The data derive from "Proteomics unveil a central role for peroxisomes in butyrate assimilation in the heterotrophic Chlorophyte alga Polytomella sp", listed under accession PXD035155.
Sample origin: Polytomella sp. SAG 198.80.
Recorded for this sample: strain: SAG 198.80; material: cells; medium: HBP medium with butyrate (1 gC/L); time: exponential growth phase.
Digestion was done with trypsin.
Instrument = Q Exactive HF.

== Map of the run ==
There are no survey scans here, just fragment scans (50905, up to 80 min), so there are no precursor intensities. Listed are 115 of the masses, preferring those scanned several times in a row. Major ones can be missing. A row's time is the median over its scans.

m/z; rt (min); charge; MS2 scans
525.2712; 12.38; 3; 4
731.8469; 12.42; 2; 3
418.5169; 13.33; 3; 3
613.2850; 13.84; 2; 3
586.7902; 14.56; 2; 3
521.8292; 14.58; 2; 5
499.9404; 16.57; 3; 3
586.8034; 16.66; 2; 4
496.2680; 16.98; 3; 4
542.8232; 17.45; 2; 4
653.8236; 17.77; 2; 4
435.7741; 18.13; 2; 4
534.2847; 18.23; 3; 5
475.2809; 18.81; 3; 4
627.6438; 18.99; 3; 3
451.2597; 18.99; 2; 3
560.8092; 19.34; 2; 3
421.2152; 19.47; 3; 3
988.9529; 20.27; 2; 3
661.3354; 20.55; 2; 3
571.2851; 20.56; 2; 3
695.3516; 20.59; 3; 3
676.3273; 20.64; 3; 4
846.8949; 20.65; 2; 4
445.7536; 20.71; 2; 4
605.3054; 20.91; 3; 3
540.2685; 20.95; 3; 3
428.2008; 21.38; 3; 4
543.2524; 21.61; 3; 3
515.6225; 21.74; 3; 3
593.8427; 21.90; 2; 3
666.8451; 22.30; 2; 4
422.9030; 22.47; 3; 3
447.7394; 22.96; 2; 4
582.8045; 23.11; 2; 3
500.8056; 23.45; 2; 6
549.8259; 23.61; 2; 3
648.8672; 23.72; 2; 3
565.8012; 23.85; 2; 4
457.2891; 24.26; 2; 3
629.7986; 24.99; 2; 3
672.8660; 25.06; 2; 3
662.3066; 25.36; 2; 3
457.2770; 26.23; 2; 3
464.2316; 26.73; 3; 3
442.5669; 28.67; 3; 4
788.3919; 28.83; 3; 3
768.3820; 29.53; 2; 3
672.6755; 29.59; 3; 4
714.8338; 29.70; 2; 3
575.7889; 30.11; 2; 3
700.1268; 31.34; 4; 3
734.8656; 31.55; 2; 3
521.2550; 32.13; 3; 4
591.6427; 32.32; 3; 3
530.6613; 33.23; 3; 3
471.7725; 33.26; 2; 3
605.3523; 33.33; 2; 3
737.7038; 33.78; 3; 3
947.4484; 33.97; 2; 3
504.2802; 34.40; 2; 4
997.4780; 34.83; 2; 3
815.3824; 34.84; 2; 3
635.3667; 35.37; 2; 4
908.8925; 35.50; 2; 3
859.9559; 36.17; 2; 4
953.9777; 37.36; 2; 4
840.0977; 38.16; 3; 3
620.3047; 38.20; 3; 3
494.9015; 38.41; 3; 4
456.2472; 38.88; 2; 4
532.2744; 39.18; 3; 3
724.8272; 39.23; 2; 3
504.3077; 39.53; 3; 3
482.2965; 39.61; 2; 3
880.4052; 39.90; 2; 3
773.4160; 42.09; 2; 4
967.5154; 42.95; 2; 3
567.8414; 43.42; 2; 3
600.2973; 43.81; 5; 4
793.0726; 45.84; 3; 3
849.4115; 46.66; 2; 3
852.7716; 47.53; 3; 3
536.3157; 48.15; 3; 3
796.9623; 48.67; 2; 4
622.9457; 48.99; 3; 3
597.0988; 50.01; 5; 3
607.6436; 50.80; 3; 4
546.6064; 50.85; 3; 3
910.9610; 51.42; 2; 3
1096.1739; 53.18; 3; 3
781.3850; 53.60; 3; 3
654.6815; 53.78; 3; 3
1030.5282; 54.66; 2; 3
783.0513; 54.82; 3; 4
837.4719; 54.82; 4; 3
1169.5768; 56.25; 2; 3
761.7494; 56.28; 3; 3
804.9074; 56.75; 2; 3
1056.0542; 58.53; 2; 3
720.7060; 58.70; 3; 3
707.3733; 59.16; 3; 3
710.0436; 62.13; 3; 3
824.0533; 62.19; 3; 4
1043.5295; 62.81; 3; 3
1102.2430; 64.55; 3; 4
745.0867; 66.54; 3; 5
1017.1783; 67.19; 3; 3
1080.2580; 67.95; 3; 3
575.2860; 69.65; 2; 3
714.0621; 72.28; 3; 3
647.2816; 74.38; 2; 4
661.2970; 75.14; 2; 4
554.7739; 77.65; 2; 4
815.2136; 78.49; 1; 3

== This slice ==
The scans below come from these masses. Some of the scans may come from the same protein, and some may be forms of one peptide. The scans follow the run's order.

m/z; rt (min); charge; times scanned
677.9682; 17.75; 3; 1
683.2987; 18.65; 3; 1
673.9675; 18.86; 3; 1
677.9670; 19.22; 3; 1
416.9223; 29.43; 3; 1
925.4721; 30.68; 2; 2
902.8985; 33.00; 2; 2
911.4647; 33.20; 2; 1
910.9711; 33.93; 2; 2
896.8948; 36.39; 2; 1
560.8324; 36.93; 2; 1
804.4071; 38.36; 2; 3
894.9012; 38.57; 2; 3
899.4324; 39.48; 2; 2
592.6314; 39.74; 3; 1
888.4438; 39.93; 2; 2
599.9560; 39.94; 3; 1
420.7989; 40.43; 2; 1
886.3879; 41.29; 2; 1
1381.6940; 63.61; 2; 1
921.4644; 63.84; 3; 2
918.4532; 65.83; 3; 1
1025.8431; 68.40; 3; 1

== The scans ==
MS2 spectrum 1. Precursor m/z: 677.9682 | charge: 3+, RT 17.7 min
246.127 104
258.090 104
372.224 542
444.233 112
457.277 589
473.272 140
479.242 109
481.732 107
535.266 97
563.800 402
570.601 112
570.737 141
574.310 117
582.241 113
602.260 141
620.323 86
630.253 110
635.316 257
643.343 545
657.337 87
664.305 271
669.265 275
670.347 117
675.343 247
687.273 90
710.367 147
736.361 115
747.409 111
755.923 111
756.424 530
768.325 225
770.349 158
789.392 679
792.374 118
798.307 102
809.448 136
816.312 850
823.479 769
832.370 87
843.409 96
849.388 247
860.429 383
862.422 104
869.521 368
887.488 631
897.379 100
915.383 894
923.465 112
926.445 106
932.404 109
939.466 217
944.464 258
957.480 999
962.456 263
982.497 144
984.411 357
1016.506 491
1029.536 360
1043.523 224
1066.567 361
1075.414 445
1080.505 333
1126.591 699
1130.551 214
Identified fragments: 372.22: y4, 473.27: y5 +T, 675.34: y6 +W(ox), 789.39: y7 +N, 860.43: y8 +A, 957.48: y9 +P, 479.24: y9 2+, 770.35: y14 2+, 630.25: b5, 687.27: b6 +G, 816.31: b7 +E, 915.38: b8 +V, 1075.41: b9 +C(cam), 657.34: y6-H2O, 843.41: y8-NH3, 939.47: y9-H2O, 664.31: y12-H2O 2+, 669.27: b6-H2O, 798.31: b7-H2O, 897.38: b8-H2O, 602.26: a5
Peptide call: FTDEHGEVC(cam)PANW(ox)TPGAK, probability 0.90
Protein: Peroxiredoxin (PPAR00522_LOCUS22015, A0A7S0YR55, Polytomella parva)

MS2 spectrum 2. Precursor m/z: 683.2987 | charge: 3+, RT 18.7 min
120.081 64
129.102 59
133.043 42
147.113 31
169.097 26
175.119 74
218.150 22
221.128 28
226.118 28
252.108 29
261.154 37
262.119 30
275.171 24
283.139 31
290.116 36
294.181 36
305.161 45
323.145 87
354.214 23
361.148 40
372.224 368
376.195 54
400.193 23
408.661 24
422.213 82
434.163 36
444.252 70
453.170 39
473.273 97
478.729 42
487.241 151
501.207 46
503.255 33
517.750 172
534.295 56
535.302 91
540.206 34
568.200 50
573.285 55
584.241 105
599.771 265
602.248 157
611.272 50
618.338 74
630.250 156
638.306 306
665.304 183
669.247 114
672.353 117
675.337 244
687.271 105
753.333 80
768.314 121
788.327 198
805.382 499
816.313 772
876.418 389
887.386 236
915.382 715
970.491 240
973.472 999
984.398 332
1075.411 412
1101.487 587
Against scan 1, this peptide measures about 15.99 Da heavier. Shared peaks include that scan's b5, b6, b7, b8, b9, y4 and y5. Moved by the same mass, divided by the ion's charge: that scan's y7 to 805.38, y8 to 876.42, y9 to 973.47, y9 2+ to 487.24.
Identified fragments: 147.11: y1 +K, 218.15: y2 +A, 275.17: y3 +G, 372.22: y4 +P, 473.27: y5 +T, 805.38: y7 +NW(diox), 876.42: y8 +A, 973.47: y9 +P, 487.24: y9 2+, 630.25: b5, 687.27: b6 +G, 816.31: b7 +E, 408.66: b7 2+, 915.38: b8 +V, 1075.41: b9 +C(cam), 129.10: y1-H2O, 354.21: y4-H2O, 478.73: y9-NH3 2+, 221.13: a2, 887.39: a8, 169.10: PA internal, 226.12: PGA internal, 283.14: PAN internal, 434.16: NW(diox)T internal, 453.17: EHGE internal, 501.21: PANW(diox) internal, 120.08: Imm-F, 133.04: Imm-C(cam)
Peptide call: FTDEHGEVC(cam)PANW(diox)TPGAK, probability 0.85
Protein: Peroxiredoxin (PPAR00522_LOCUS22015, A0A7S0YR55, Polytomella parva)

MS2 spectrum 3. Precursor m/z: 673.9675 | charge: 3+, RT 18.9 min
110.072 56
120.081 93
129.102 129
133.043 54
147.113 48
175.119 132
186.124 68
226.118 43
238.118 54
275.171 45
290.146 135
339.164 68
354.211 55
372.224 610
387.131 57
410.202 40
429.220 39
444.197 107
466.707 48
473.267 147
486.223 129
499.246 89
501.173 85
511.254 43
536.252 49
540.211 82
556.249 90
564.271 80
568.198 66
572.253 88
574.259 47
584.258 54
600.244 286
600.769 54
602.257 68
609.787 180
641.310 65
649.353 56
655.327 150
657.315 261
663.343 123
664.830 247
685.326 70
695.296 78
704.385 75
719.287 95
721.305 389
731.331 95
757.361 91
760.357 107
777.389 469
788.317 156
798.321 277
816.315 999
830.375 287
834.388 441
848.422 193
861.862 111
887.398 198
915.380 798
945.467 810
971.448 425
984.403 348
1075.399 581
Compared with scan 1, this peptide measures about 12.00 Da lighter. The peaks in common include scan 1's b7, b8, b9, y4 and y5. Moved by the same mass: that scan's y6 to 663.34, y7 to 777.39, y8 to 848.42, y9 to 945.47.
Identified fragments: 147.11: y1 +K, 275.17: y3 +GA, 372.22: y4 +P, 473.27: y5 +T, 663.34: y6 +W(kyn), 777.39: y7 +N, 848.42: y8 +A, 945.47: y9 +P, 816.32: b7, 915.38: b8 +V, 1075.40: b9 +C(cam), 129.10: y1-H2O, 354.21: y4-H2O, 760.36: y7-NH3, 788.32: a7, 226.12: PGA internal, 574.26: PANW(kyn)T internal, 110.07: Imm-H, 120.08: Imm-F, 133.04: Imm-C(cam)
Peptide call: FTDEHGEVC(cam)PANW(kyn)TPGAK, probability 0.90
Protein: Peroxiredoxin (PPAR00522_LOCUS22015, A0A7S0YR55, Polytomella parva)

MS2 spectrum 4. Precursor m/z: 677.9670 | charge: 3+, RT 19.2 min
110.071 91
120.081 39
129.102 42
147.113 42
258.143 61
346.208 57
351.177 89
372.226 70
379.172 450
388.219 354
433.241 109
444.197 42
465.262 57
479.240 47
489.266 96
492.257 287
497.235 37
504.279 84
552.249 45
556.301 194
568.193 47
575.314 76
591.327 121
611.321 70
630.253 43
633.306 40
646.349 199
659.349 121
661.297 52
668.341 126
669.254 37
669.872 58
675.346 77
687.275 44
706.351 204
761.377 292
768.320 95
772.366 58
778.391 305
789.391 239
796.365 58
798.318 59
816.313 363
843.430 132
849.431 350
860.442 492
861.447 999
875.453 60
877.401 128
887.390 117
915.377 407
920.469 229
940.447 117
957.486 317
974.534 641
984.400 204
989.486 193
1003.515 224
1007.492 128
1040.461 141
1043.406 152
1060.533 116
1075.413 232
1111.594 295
Same precursor as scan 1. A modification may sit on another residue here, which would move the fragments between the two sites. Recurring here: scan 1's b6, b7, b8, b9, y6, y7, y9 and y9 2+.
Identified fragments: 147.11: y1 +K, 388.22: y4 +P(ox)GA, 489.27: y5 +T, 675.35: y6 +W, 789.39: y7 +N, 957.49: y9 +PA, 479.24: y9 2+, 630.25: b5, 687.28: b6 +G, 816.31: b7 +E, 915.38: b8 +V, 1075.41: b9 +C(cam), 129.10: y1-H2O, 258.14: y3-NH3, 772.37: y7-NH3, 940.45: y9-NH3, 669.25: b6-H2O, 798.32: b7-H2O, 887.39: a8, 110.07: Imm-H, 120.08: Imm-F
Peptide call: FTDEHGEVC(cam)PANWTP(ox)GAK, probability 0.70
Protein: Peroxiredoxin (PPAR00522_LOCUS22015, A0A7S0YR55, Polytomella parva), if the peptide is right

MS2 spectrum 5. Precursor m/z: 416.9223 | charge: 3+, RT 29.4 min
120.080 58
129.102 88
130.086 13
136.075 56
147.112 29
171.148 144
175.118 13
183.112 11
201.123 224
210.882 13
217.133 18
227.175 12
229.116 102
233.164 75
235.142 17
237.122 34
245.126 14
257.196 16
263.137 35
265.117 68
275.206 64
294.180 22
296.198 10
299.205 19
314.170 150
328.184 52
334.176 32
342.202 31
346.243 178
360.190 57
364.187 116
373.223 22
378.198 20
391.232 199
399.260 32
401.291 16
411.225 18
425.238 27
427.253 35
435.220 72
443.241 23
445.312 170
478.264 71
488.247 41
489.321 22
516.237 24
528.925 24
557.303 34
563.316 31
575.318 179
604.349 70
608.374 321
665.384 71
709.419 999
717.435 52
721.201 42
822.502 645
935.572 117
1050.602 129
Identified fragments: 147.11: y1 +K, 275.21: y2 +K, 346.24: y3 +A, 445.31: y4 +V, 608.37: y5 +Y, 709.42: y6 +T, 822.50: y7 +I, 314.17: b3 +VVD, 427.25: b4 +L, 129.10: y1-H2O, 130.09: y1-NH3, 257.20: y2-H2O, 171.15: a2, 399.26: a4, 201.12: DL-CO internal, 227.18: LI internal, 229.12: DL internal, 235.14: YV-CO internal, 237.12: TY-CO internal, 263.14: YV internal, 265.12: TY internal, 299.21: VAK internal, 328.18: VDL internal, 334.18: YVA internal, 342.20: DLI internal, 360.19: ITY-H2O internal, 364.19: TYV internal, 378.20: ITY internal, 435.22: TYVA internal, 136.08: Imm-Y
Peptide call: VVDLITYVAKK, probability 0.99
Protein: Glyceraldehyde-3-phosphate dehydrogenase (PPAR00522_LOCUS9514, A0A7S0V1G1, Polytomella parva)

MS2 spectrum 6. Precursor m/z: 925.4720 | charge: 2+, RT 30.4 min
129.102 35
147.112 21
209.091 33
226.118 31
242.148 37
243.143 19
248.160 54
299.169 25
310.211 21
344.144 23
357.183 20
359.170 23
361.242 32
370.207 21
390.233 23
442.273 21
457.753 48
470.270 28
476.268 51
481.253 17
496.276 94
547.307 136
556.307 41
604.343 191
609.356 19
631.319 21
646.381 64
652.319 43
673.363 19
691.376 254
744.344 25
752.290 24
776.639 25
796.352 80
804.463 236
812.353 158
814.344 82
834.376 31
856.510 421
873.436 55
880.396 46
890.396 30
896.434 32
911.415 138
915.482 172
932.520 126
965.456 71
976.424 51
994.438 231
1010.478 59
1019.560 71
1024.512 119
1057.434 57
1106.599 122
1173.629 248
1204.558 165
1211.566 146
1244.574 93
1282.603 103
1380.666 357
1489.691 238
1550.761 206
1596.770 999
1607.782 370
Identified fragments: 147.11: y1 +K, 248.16: y2 +T, 361.24: y3 +I, 476.27: y4 +D, 547.31: y5 +A, 646.38: y6 +V, 856.51: y8 +PL, 1019.56: y9 +Y, 1106.60: y10 +S, 1380.67: y13 +GGC(cam), 1550.76: y15 +GL, 1607.78: y16 +G, 243.14: b2 +NK, 357.18: b4 +GG, 470.27: b5 +L, 744.34: b8 +GGC(cam), 994.44: b10 +SY, 1204.56: b12 +PL, 652.32: b13 2+ +V, 1489.69: b15 +AD, 129.10: y1-H2O, 226.12: b2-NH3, 814.34: b9-NH3, 976.42: b10-H2O, 442.27: a5, 310.21: PLV internal, 496.28: PLVAD internal, 609.36: PLVADI internal
Peptide call: NKGGLGGC(cam)SYPLVADITK, probability 0.99
Protein: Peroxiredoxin (PPAR00522_LOCUS22015, A0A7S0YR55, Polytomella parva)

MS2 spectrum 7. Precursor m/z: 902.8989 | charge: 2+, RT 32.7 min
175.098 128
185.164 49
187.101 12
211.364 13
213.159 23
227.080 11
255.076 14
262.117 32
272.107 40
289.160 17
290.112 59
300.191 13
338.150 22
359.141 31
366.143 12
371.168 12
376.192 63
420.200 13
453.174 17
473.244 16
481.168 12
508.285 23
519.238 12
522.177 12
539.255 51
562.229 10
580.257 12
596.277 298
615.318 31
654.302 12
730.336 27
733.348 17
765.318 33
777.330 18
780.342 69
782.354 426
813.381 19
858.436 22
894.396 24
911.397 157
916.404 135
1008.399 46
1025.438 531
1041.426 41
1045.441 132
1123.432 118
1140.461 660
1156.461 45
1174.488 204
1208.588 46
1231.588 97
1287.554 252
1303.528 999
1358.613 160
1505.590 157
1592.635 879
Identified fragments: 289.16: y2 +NR, 376.19: y3 +S, 539.26: y4 +Y, 596.28: y5 +G, 782.35: y6 +W, 911.40: y7 +E, 1025.44: y8 +N, 1140.46: y9 +D, 1303.53: y10 +Y, 1505.59: y11 +W(ox), 1592.64: y12 +S, 213.16: b2 +LV, 300.19: b3 +S, 894.40: b7, 1123.43: y9-NH3, 562.23: y9-NH3 2+, 185.16: a2, 262.12: SW(ox)-CO internal, 290.11: SW(ox) internal, 338.15: W(ox)Y-CO internal, 366.14: W(ox)Y internal, 453.17: SW(ox)Y internal, 481.17: W(ox)YD internal, 522.18: YDNE internal
Peptide call: LVSW(ox)YDNEWGYSNR, probability 0.90
Protein: Glyceraldehyde-3-phosphate dehydrogenase (PPAR00522_LOCUS9514, A0A7S0V1G1, Polytomella parva)

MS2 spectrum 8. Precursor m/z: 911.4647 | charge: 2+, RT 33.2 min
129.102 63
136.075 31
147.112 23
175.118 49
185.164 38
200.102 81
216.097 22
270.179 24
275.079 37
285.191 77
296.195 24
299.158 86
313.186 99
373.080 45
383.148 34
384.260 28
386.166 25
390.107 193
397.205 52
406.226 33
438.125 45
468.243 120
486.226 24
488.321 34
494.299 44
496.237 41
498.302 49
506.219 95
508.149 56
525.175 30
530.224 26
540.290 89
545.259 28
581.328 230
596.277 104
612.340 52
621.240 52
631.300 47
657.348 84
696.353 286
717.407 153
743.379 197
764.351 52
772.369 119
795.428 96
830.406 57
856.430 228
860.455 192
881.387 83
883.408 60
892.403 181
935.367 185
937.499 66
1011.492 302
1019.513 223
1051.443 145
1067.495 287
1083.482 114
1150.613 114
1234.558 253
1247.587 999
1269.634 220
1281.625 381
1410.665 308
Identified fragments: 147.11: y1 +K, 397.21: y3 +SY, 468.24: y4 +A, 581.33: y5 +L, 696.35: y6 +N(deam), 795.43: y7 +V, 1011.49: y9 +SE, 1410.67: y13, 200.10: b3 +AGA, 313.19: b4 +I, 129.10: y1-H2O, 285.19: a4, 386.17: VNGD internal, 136.08: Imm-Y
Peptide call: AGAIVNGDISEVN(deam)LASYK, probability 0.99
Protein: Peroxiredoxin (PPAR00522_LOCUS22015, A0A7S0YR55, Polytomella parva)

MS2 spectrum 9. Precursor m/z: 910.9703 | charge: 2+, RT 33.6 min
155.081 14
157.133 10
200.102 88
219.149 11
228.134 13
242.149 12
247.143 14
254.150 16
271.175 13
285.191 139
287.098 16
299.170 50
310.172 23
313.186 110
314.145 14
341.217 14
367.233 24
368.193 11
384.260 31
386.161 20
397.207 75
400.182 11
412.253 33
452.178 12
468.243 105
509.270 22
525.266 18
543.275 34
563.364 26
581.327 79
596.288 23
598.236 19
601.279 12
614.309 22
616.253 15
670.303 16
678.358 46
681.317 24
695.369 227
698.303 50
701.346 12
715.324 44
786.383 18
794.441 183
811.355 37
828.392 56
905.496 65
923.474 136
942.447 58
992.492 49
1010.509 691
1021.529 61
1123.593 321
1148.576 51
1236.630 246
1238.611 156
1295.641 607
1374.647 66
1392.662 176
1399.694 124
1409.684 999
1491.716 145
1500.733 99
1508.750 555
Relative to scan 8, the neutral mass is about 0.99 Da lighter. Shared peaks include scan 8's b3, b4, y3, y4 and y5. Moved by the same mass: that scan's y6 to 695.37, y7 to 794.44, y9 to 1010.51, y13 to 1409.68.
Identified fragments: 310.17: y2 +YK, 397.21: y3 +S, 468.24: y4 +A, 581.33: y5 +L, 695.37: y6 +N, 794.44: y7 +V, 923.47: y8 +E, 1010.51: y9 +S, 1123.59: y10 +I, 1238.61: y11 +D, 1295.64: y12 +G, 1409.68: y13 +N, 1508.75: y14 +V, 200.10: b3 +AGA, 313.19: b4 +I, 412.25: b5 +V, 992.49: y9-H2O, 1392.66: y13-NH3, 1491.72: y14-NH3, 509.27: b6-NH3, 681.32: b8-NH3, 285.19: a4, 384.26: a5, 228.13: NL internal, 242.15: GAI internal, 287.10: NGD internal, 299.17: NLA internal, 341.22: GAIV internal, 400.18: NGDI internal
Peptide call: AGAIVNGDISEVNLASYK, probability 0.99
Protein: Peroxiredoxin (PPAR00522_LOCUS22015, A0A7S0YR55, Polytomella parva)

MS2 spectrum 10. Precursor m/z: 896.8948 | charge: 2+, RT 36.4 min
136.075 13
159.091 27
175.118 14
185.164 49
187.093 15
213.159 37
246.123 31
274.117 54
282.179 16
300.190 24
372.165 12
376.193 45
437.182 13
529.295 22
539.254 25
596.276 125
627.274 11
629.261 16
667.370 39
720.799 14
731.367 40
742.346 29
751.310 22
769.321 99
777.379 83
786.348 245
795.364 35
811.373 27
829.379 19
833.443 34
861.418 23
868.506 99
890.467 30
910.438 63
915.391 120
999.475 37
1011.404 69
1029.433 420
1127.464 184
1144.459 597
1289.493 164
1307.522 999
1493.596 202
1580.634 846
Compared with scan 7, this peptide measures about 12.01 Da lighter. Shared peaks include scan 7's b2, b3, y3, y4 and y5. Shifted by that mass: that scan's y11 to 1493.60, y12 to 1580.63.
Identified fragments: 175.12: y1 +R, 376.19: y3 +SN, 539.25: y4 +Y, 596.28: y5 +G, 786.35: y6 +W(kyn), 915.39: y7 +E, 1029.43: y8 +N, 1144.46: y9 +D, 1307.52: y10 +Y, 1493.60: y11 +W, 1580.63: y12 +S, 213.16: b2 +LV, 300.19: b3 +S, 769.32: y6-NH3, 282.18: b3-H2O, 185.16: a2, 246.12: SW-CO internal, 274.12: SW internal, 437.18: SWY internal, 136.08: Imm-Y, 159.09: Imm-W
Peptide call: LVSWYDNEW(kyn)GYSNR, probability 0.90
Protein: Glyceraldehyde-3-phosphate dehydrogenase (PPAR00522_LOCUS9514, A0A7S0V1G1, Polytomella parva)

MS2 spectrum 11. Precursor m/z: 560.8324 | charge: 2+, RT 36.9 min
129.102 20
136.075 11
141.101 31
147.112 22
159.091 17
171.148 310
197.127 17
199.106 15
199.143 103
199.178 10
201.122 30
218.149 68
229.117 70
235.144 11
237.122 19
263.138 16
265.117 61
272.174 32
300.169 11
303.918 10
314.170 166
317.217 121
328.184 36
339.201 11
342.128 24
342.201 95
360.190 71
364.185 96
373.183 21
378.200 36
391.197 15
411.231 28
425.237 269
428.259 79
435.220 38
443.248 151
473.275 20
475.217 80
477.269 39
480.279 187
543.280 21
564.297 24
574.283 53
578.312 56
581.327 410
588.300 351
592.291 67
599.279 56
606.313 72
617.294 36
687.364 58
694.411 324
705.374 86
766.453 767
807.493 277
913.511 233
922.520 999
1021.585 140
Against scan 5, this peptide measures about 128.09 Da lighter. The peaks in common include scan 5's b3 and y1. Shifted by that mass: scan 5's y3 to 218.15 (y2 here), y4 to 317.22 (y3 here), y5 to 480.28 (y4 here), y6 to 581.33 (y5 here), y7 to 694.41 (y6 here).
Identified fragments: 147.11: y1 +K, 218.15: y2 +A, 317.22: y3 +V, 480.28: y4 +Y, 581.33: y5 +T, 694.41: y6 +I, 807.49: y7 +L, 922.52: y8 +D, 1021.59: y9 +V, 199.14: b2 +VV, 314.17: b3 +D, 129.10: y1-H2O, 201.12: y2-NH3, 564.30: y5-NH3, 171.15: a2, 229.12: DL internal, 235.14: YV-CO internal, 237.12: TY-CO internal, 263.14: YV internal, 265.12: TY internal, 328.18: VDL internal, 342.20: DLI internal, 360.19: ITY-H2O internal, 364.19: TYV internal, 378.20: ITY internal, 435.22: TYVA internal, 443.25: DLIT internal, 477.27: ITYV internal, 136.08: Imm-Y
Peptide call: VVDLITYVAK, probability 0.99
Protein: Glyceraldehyde-3-phosphate dehydrogenase (PPAR00522_LOCUS9514, A0A7S0V1G1, Polytomella parva)

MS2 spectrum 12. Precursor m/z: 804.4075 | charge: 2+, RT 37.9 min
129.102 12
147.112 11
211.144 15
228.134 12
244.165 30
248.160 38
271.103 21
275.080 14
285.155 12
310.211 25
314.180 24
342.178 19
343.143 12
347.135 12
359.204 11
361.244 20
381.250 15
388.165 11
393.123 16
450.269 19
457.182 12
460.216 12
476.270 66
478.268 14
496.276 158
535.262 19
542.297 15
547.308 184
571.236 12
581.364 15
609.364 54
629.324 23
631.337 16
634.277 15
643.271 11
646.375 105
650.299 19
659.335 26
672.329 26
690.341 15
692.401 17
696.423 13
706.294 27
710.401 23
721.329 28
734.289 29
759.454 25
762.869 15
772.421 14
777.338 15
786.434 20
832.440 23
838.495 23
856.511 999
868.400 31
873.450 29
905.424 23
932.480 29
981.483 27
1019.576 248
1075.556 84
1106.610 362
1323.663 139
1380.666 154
Against scan 6, this peptide measures about 242.13 Da lighter. Shared peaks include that scan's y2, y3, y4, y5, y6, y8, y9 and y10. Moved by the same mass: scan 6's b5 to 228.13 (b3 here).
Identified fragments: 147.11: y1 +K, 248.16: y2 +T, 361.24: y3 +I, 476.27: y4 +D, 547.31: y5 +A, 646.38: y6 +V, 759.45: y7 +L, 856.51: y8 +P, 1019.58: y9 +Y, 1106.61: y10 +S, 1323.66: y12 +GC(cam), 228.13: b3 +GGL, 285.16: b4 +G, 342.18: b5 +G, 129.10: y1-H2O, 838.50: y8-H2O, 734.29: b8-H2O, 314.18: a5, 211.14: PL internal, 275.08: GGC(cam) internal, 310.21: PLV internal, 381.25: PLVA internal, 388.17: LGGC(cam) internal, 496.28: PLVAD internal, 609.36: PLVADI internal
Peptide call: GGLGGC(cam)SYPLVADITK, probability 0.99
Protein: Peroxiredoxin (PPAR00522_LOCUS22015, A0A7S0YR55, Polytomella parva)

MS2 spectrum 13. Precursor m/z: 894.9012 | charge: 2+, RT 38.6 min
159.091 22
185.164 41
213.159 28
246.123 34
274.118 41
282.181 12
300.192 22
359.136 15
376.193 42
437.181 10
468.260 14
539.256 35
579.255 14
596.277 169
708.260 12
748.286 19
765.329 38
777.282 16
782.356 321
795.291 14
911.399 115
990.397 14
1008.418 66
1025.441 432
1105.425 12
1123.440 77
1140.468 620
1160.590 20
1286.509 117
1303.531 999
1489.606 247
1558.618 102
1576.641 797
Compared with scan 10, the neutral mass is about 3.99 Da lighter. Recurring here: that scan's b2, b3, y3, y4 and y5. Moved by the same mass: scan 10's y6 to 782.36, y7 to 911.40, y8 to 1025.44, y9 to 1140.47, y10 to 1303.53.
Identified fragments: 376.19: y3 +SNR, 539.26: y4 +Y, 596.28: y5 +G, 782.36: y6 +W, 911.40: y7 +E, 1025.44: y8 +N, 1140.47: y9 +D, 1303.53: y10 +Y, 1489.61: y11 +W, 1576.64: y12 +S, 213.16: b2 +LV, 300.19: b3 +S, 579.26: y5-NH3, 765.33: y6-NH3, 1008.42: y8-NH3, 1123.44: y9-NH3, 1286.51: y10-NH3, 1558.62: y12-H2O, 282.18: b3-H2O, 468.26: b4-H2O, 185.16: a2, 246.12: SW-CO internal, 274.12: SW internal, 437.18: SWY internal, 159.09: Imm-W
Peptide call: LVSWYDNEWGYSNR, probability 0.99
Protein: Glyceraldehyde-3-phosphate dehydrogenase (PPAR00522_LOCUS9514, A0A7S0V1G1, Polytomella parva)

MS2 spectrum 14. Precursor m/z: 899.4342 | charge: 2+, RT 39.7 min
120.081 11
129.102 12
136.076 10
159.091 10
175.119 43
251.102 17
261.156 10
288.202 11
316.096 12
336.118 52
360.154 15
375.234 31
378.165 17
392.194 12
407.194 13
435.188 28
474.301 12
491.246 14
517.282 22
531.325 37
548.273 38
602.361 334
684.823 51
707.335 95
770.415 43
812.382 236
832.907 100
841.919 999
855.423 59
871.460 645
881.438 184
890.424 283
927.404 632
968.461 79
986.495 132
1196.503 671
Identified fragments: 175.12: y1 +R, 288.20: y2 +L, 375.23: y3 +S, 474.30: y4 +V, 531.33: y5 +G, 602.36: y6 +A, 871.46: y9 +GPD, 986.50: y10 +D, 841.92: y16 2+, 336.12: b3 +DYG, 435.19: b4 +V, 548.27: b5 +L, 812.38: b7 +IE(na), 927.40: b8 +D, 1196.50: b11 +GPD, 832.91: y16-H2O 2+, 251.10: a2, 407.19: a4, 890.42: precursor-H2O 2+, 136.08: Imm-Y
Peptide call: DYGVLIEDGPDAGVSLR plus a sodium ion in place of a proton (+21.982 Da), site not determined, probability 0.90
Protein: Peroxiredoxin (PPAR00522_LOCUS22015, A0A7S0YR55, Polytomella parva)

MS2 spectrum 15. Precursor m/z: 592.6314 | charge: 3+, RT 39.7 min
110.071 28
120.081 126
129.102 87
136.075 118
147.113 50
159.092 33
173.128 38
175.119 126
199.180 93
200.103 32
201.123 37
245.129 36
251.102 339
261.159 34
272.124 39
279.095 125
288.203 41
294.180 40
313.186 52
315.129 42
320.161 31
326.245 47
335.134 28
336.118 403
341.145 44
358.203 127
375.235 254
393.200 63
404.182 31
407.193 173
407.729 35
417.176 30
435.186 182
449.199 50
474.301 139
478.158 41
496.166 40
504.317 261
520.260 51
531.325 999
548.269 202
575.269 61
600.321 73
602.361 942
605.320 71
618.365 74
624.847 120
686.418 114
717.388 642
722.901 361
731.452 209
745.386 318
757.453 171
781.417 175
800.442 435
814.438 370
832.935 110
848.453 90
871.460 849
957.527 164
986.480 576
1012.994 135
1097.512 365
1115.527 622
Compared with scan 14, the neutral mass is about 21.98 Da lighter. The peaks in common include scan 14's y1, y2, y3, y4, y5, y6, y9 and y10.
Identified fragments: 175.12: y1 +R, 288.20: y2 +L, 375.24: y3 +S, 474.30: y4 +V, 531.33: y5 +G, 602.36: y6 +A, 717.39: y7 +D, 814.44: y8 +P, 407.73: y8 2+, 871.46: y9 +G, 986.48: y10 +D, 1115.53: y11 +E, 279.10: b2 +DY, 336.12: b3 +G, 435.19: b4 +V, 548.27: b5 +L, 358.20: y3-NH3, 1097.51: y11-H2O, 417.18: b4-H2O, 251.10: a2, 407.19: a4, 173.13: SL-CO internal, 201.12: SL internal, 320.16: YGV internal, 326.25: VLI internal, 341.15: GPDA internal, 136.08: Imm-Y
Peptide call: DYGVLIEDGPDAGVSLR, probability 0.99
Protein: Peroxiredoxin (PPAR00522_LOCUS22015, A0A7S0YR55, Polytomella parva)

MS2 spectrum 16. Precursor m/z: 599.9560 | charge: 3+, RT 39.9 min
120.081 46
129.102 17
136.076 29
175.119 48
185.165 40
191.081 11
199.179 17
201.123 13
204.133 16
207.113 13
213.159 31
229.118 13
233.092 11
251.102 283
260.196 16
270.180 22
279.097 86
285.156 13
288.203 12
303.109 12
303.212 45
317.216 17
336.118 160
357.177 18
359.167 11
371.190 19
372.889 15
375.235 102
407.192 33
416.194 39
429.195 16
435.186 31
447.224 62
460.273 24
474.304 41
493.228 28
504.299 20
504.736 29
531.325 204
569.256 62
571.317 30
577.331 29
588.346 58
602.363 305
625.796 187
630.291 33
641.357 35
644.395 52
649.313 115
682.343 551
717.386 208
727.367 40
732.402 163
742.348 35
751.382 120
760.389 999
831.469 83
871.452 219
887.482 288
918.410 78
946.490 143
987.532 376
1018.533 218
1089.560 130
The same neutral mass as scan 14, at another charge and at about the same time. A modification may sit on another residue here, which would move the fragments between the two sites. Recurring here: scan 14's b4, y1, y2, y3, y4, y5, y6 and y9.
Identified fragments: 175.12: y1 +R, 288.20: y2 +L, 375.24: y3 +S, 474.30: y4 +V, 531.33: y5 +G, 602.36: y6 +A, 717.39: y7 +D, 871.45: y9 +GP, 504.74: y10 2+ +D(na), 569.26: y11 2+ +E, 625.80: y12 2+ +I, 682.34: y13 2+ +L, 760.39: y15 2+ +GV, 279.10: b2 +DY, 336.12: b3 +G, 435.19: b4 +V, 751.38: y15-H2O 2+, 251.10: a2, 407.19: a4, 185.17: VL-CO internal, 201.12: SL internal, 213.16: VL internal, 270.18: GVL internal, 493.23: LIED(na) internal, 136.08: Imm-Y
Peptide call: DYGVLIEDGPDAGVSLR + a sodium ion in place of a proton (+21.982 Da) (site open), probability 0.90
Protein: Peroxiredoxin (PPAR00522_LOCUS22015, A0A7S0YR55, Polytomella parva)

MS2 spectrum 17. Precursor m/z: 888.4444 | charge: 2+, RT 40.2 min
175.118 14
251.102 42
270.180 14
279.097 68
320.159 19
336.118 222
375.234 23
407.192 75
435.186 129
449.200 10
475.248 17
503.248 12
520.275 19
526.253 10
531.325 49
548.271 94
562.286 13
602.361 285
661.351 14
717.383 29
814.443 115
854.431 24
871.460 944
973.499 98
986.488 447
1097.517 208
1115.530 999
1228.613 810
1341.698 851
The same neutral mass as scan 15, in a different charge state and at about the same time. Recurring here: scan 15's y3, y5, y6, y7, y8, y9, y10 and y11.
Identified fragments: 175.12: y1 +R, 375.23: y3 +SL, 531.33: y5 +GV, 602.36: y6 +A, 717.38: y7 +D, 814.44: y8 +P, 871.46: y9 +G, 986.49: y10 +D, 1115.53: y11 +E, 1228.61: y12 +I, 1341.70: y13 +L, 279.10: b2 +DY, 336.12: b3 +G, 435.19: b4 +V, 548.27: b5 +L, 661.35: b6 +I, 854.43: y9-NH3, 1097.52: y11-H2O, 251.10: a2, 407.19: a4, 520.28: a5, 270.18: GVL internal, 320.16: YGV internal
Peptide call: DYGVLIEDGPDAGVSLR, probability 0.99
Protein: Peroxiredoxin (PPAR00522_LOCUS22015, A0A7S0YR55, Polytomella parva)

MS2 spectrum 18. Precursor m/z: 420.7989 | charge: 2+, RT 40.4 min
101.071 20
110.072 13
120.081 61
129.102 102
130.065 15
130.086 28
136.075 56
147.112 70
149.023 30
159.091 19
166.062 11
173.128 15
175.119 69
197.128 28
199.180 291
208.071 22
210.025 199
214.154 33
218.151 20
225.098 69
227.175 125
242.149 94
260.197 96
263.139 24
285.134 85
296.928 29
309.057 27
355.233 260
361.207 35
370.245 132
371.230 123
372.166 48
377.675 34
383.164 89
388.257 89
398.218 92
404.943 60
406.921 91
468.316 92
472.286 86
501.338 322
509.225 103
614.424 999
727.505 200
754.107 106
Identified fragments: 147.11: y1 +K, 260.20: y2 +L, 388.26: y3 +Q, 501.34: y4 +L, 614.42: y5 +L, 727.51: y6 +L, 227.18: b2 +LL, 129.10: y1-H2O, 130.09: y1-NH3, 370.25: y3-H2O, 371.23: y3-NH3, 199.18: a2, 214.15: LQ-CO internal, 242.15: LQ internal, 355.23: LLQ internal, 468.32: LLLQ internal, 101.07: Imm-Q
Peptide call: LLLLQLK, probability 0.98
Protein: IF140/IFT172/WDR19 TPR domain-containing protein (PPAR00522_LOCUS1226, A0A7S0URB1, Polytomella parva)

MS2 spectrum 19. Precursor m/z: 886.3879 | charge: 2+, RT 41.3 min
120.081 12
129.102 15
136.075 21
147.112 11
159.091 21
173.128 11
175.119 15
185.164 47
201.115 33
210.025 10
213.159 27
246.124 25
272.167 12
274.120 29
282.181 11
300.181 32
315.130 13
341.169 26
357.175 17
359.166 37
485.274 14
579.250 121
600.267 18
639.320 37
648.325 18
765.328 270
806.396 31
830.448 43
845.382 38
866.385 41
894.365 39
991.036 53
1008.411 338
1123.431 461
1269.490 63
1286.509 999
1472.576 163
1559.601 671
Against scan 13, the neutral mass is about 17.03 Da lighter. Shared peaks include scan 13's b2. Shifted by that mass: that scan's y3 to 359.17, y5 to 579.25, y6 to 765.33, y7 to 894.37, y8 to 1008.41.
Identified fragments: 175.12: y1 +R, 359.17: y3 +SN(-nh3), 579.25: y5 +GY, 765.33: y6 +W, 894.37: y7 +E, 1008.41: y8 +N, 1123.43: y9 +D, 1286.51: y10 +Y, 1472.58: y11 +W, 1559.60: y12 +S, 213.16: b2 +LV, 1269.49: y10-NH3, 282.18: b3-H2O, 185.16: a2, 136.08: Imm-Y, 159.09: Imm-W
Peptide call: LVSWYDNEWGYSN(-nh3)R, probability 0.70
Protein: Glyceraldehyde-3-phosphate dehydrogenase (PPAR00522_LOCUS9514, A0A7S0V1G1, Polytomella parva), if the peptide is right

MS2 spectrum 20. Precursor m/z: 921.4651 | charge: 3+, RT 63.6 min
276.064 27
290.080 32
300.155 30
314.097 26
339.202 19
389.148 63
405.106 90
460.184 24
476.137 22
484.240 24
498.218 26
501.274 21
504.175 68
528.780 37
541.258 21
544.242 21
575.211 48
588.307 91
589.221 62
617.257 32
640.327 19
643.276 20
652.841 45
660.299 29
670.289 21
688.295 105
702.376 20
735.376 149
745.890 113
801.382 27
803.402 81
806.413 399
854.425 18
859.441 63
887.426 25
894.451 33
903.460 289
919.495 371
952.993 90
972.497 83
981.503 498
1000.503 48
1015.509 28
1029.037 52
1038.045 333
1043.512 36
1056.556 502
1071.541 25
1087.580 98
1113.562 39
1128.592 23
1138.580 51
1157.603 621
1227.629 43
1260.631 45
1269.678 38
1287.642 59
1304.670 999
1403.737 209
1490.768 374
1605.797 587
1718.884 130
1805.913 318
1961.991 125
Identified fragments: 501.27: y4, 588.31: y5 +S, 735.38: y6 +F, 806.41: y7 +A, 919.50: y8 +L, 1056.56: y9 +H, 528.78: y9 2+, 1304.67: y11 +FT, 652.84: y11 2+, 1403.74: y12 +V, 702.38: y12 2+, 1490.77: y13 +S, 745.89: y13 2+, 803.40: y14 2+ +D, 1718.88: y15 +I, 1805.91: y16 +S, 903.46: y16 2+, 952.99: y17 2+ +V, 1961.99: y18 +G, 981.50: y18 2+, 1038.05: y19 2+ +I, 1087.58: y20 2+ +V, 300.16: b3 +ALD, 460.18: b4 +C(cam), 589.22: b5 +E, 688.30: b6 +V, 801.38: b7 +I, 1287.64: y11-NH3, 894.45: y16-H2O 2+, 972.50: y18-H2O 2+, 1029.04: y19-H2O 2+, 670.29: b6-H2O, 660.30: a6, 276.06: DC(cam) internal, 290.08: C(cam)E internal, 389.15: LDC(cam) internal, 405.11: DC(cam)E internal, 504.18: DC(cam)EV internal
Peptide call: ALDC(cam)EVIGVSIDSVFTHLAFSQTPR, probability 0.99
Protein: Peroxiredoxin (PPAR00522_LOCUS22015, A0A7S0YR55, Polytomella parva)

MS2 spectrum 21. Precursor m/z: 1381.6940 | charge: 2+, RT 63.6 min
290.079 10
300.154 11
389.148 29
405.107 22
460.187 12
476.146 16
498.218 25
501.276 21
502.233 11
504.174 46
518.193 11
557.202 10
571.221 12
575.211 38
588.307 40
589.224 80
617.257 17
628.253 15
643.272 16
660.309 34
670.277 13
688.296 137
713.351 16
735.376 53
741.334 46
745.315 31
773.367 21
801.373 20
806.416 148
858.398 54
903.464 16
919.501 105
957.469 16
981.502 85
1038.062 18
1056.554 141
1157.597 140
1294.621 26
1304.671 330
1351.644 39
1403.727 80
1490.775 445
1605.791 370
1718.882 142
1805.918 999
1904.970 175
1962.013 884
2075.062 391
The same neutral mass as scan 20, in a different charge state and at about the same time. The peaks in common include that scan's y12, y13, y15, y16, y16 2+, y18, y18 2+ and y19 2+.
Identified fragments: 501.28: y4, 588.31: y5 +S, 735.38: y6 +F, 806.42: y7 +A, 919.50: y8 +L, 1056.55: y9 +H, 1304.67: y11 +FT, 1403.73: y12 +V, 1490.78: y13 +S, 1718.88: y15 +ID, 1805.92: y16 +S, 903.46: y16 2+, 1904.97: y17 +V, 1962.01: y18 +G, 981.50: y18 2+, 2075.06: y19 +I, 1038.06: y19 2+, 300.15: b3 +ALD, 460.19: b4 +C(cam), 589.22: b5 +E, 688.30: b6 +V, 801.37: b7 +I, 858.40: b8 +G, 957.47: b9 +V, 1157.60: b11 +SI, 1605.79: b15, 1294.62: b24 2+, 571.22: b5-H2O, 670.28: b6-H2O, 290.08: C(cam)E internal, 389.15: LDC(cam) internal, 405.11: DC(cam)E internal, 502.23: C(cam)EVI internal, 504.17: DC(cam)EV internal, 518.19: LDC(cam)E internal
Peptide call: ALDC(cam)EVIGVSIDSVFTHLAFSQTPR, probability 0.99
Protein: Peroxiredoxin (PPAR00522_LOCUS22015, A0A7S0YR55, Polytomella parva)

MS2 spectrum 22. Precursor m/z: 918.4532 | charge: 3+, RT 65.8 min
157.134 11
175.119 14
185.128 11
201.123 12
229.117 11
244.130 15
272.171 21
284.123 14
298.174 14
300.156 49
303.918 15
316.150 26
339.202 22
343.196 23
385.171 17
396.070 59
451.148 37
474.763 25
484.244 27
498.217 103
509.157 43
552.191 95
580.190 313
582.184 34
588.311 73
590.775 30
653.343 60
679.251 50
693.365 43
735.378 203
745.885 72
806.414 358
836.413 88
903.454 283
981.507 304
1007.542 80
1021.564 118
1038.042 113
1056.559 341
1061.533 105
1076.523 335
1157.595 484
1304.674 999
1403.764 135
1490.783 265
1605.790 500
Compared with scan 21, the neutral mass is about 9.04 Da lighter. The peaks in common include that scan's y6, y7, y9, y11, y13, y16 2+, y18 2+ and y19 2+. Moved by the same mass: scan 21's b4 to 451.15, b5 to 580.19, b6 to 679.25.
Identified fragments: 175.12: y1 +R, 272.17: y2 +P, 588.31: y5 +SQT, 735.38: y6 +F, 806.41: y7 +A, 1056.56: y9 +HL, 1157.60: y10 +T, 1304.67: y11 +F, 1490.78: y13 +SV, 745.89: y13 2+, 1605.79: y14 +D, 903.45: y16 2+ +SI, 981.51: y18 2+ +GV, 1038.04: y19 2+ +I, 185.13: b2 +AL, 300.16: b3 +D, 451.15: b4 +C(triox), 580.19: b5 +E, 679.25: b6 +V, 484.24: y4-NH3, 693.37: y12-H2O 2+, 157.13: a2, 201.12: SI internal, 229.12: LD internal, 244.13: GVS internal, 316.15: SID internal, 396.07: DC(triox)E internal, 509.16: LDC(triox)E internal
Peptide call: ALDC(triox)EVIGVSIDSVFTHLAFSQTPR, probability 0.90
Protein: Peroxiredoxin (PPAR00522_LOCUS22015, A0A7S0YR55, Polytomella parva)

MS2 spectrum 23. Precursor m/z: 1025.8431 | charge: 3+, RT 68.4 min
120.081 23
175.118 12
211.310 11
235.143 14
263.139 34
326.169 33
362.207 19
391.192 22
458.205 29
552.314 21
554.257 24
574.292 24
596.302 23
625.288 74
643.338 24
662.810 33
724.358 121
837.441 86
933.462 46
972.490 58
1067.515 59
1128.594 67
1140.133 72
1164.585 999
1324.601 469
Identified fragments: 175.12: y1 +R, 391.19: y3 +SE, 554.26: y4 +Y, 625.29: y5 +A, 724.36: y6 +V, 837.44: y7 +I, 1164.59: y10 +PTE, 1324.60: y11 +C(cam), 662.81: y11 2+, 263.14: b2 +YV, 362.21: b3 +V, 235.14: a2, 326.17: PLD internal, 458.21: FFY internal, 120.08: Imm-F
Peptide call: YVVLFFYPLDFTFVC(cam)PTEIVAYSER, probability 0.90
Protein: Peroxiredoxin (PPAR00522_LOCUS22015, A0A7S0YR55, Polytomella parva)

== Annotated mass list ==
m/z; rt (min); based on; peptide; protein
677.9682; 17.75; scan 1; FTDEHGEVC(cam)PANW(ox)TPGAK; Peroxiredoxin (A0A7S0YR55)
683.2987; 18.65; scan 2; FTDEHGEVC(cam)PANW(diox)TPGAK; Peroxiredoxin (A0A7S0YR55)
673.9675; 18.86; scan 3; FTDEHGEVC(cam)PANW(kyn)TPGAK; Peroxiredoxin (A0A7S0YR55)
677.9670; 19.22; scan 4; FTDEHGEVC(cam)PANWTP(ox)GAK (uncertain); Peroxiredoxin (A0A7S0YR55), if the peptide is right
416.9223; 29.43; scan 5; VVDLITYVAKK; Glyceraldehyde-3-phosphate dehydrogenase (A0A7S0V1G1)
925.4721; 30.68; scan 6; NKGGLGGC(cam)SYPLVADITK; Peroxiredoxin (A0A7S0YR55)
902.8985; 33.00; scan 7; LVSW(ox)YDNEWGYSNR; Glyceraldehyde-3-phosphate dehydrogenase (A0A7S0V1G1)
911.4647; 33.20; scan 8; AGAIVNGDISEVN(deam)LASYK; Peroxiredoxin (A0A7S0YR55)
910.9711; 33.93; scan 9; AGAIVNGDISEVNLASYK; Peroxiredoxin (A0A7S0YR55)
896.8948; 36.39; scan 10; LVSWYDNEW(kyn)GYSNR; Glyceraldehyde-3-phosphate dehydrogenase (A0A7S0V1G1)
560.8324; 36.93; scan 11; VVDLITYVAK; Glyceraldehyde-3-phosphate dehydrogenase (A0A7S0V1G1)
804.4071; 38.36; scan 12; GGLGGC(cam)SYPLVADITK; Peroxiredoxin (A0A7S0YR55)
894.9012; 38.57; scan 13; LVSWYDNEWGYSNR; Glyceraldehyde-3-phosphate dehydrogenase (A0A7S0V1G1)
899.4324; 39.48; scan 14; DYGVLIEDGPDAGVSLR with a sodium ion in place of a proton (+21.982 Da); the site is not settled; Peroxiredoxin (A0A7S0YR55)
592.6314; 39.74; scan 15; DYGVLIEDGPDAGVSLR; Peroxiredoxin (A0A7S0YR55)
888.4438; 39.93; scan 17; DYGVLIEDGPDAGVSLR; Peroxiredoxin (A0A7S0YR55)
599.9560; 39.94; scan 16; DYGVLIEDGPDAGVSLR with a sodium ion in place of a proton (+21.982 Da); the site is not settled; Peroxiredoxin (A0A7S0YR55)
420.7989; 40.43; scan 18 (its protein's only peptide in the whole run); LLLLQLK; IF140/IFT172/WDR19 TPR domain-containing protein (A0A7S0URB1) (rests on one peptide)
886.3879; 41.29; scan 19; LVSWYDNEWGYSN(-nh3)R (uncertain); Glyceraldehyde-3-phosphate dehydrogenase (A0A7S0V1G1), if the peptide is right
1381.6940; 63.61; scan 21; ALDC(cam)EVIGVSIDSVFTHLAFSQTPR; Peroxiredoxin (A0A7S0YR55)
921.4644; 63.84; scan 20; ALDC(cam)EVIGVSIDSVFTHLAFSQTPR; Peroxiredoxin (A0A7S0YR55)
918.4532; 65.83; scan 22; ALDC(triox)EVIGVSIDSVFTHLAFSQTPR; Peroxiredoxin (A0A7S0YR55)
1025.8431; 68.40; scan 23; YVVLFFYPLDFTFVC(cam)PTEIVAYSER; Peroxiredoxin (A0A7S0YR55)

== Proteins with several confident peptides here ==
- Scans 1, 2, 3, 6, 8, 9, 12, 14, 15, 16, 17, 20, 21, 22 and 23: 7 peptides of Peroxiredoxin (PPAR00522_LOCUS22015, A0A7S0YR55, Polytomella parva). These scans cover residues 15-32, 35-59, 65-107, 112-128 and 165-182 of its 199 residues. Scan 4 may belong here too.
- Scans 5, 7, 10, 11 and 13: 3 peptides of Glyceraldehyde-3-phosphate dehydrogenase (PPAR00522_LOCUS9514, A0A7S0V1G1, Polytomella parva). These scans cover residues 338-362 of its 366 residues. Scan 19 may belong here too.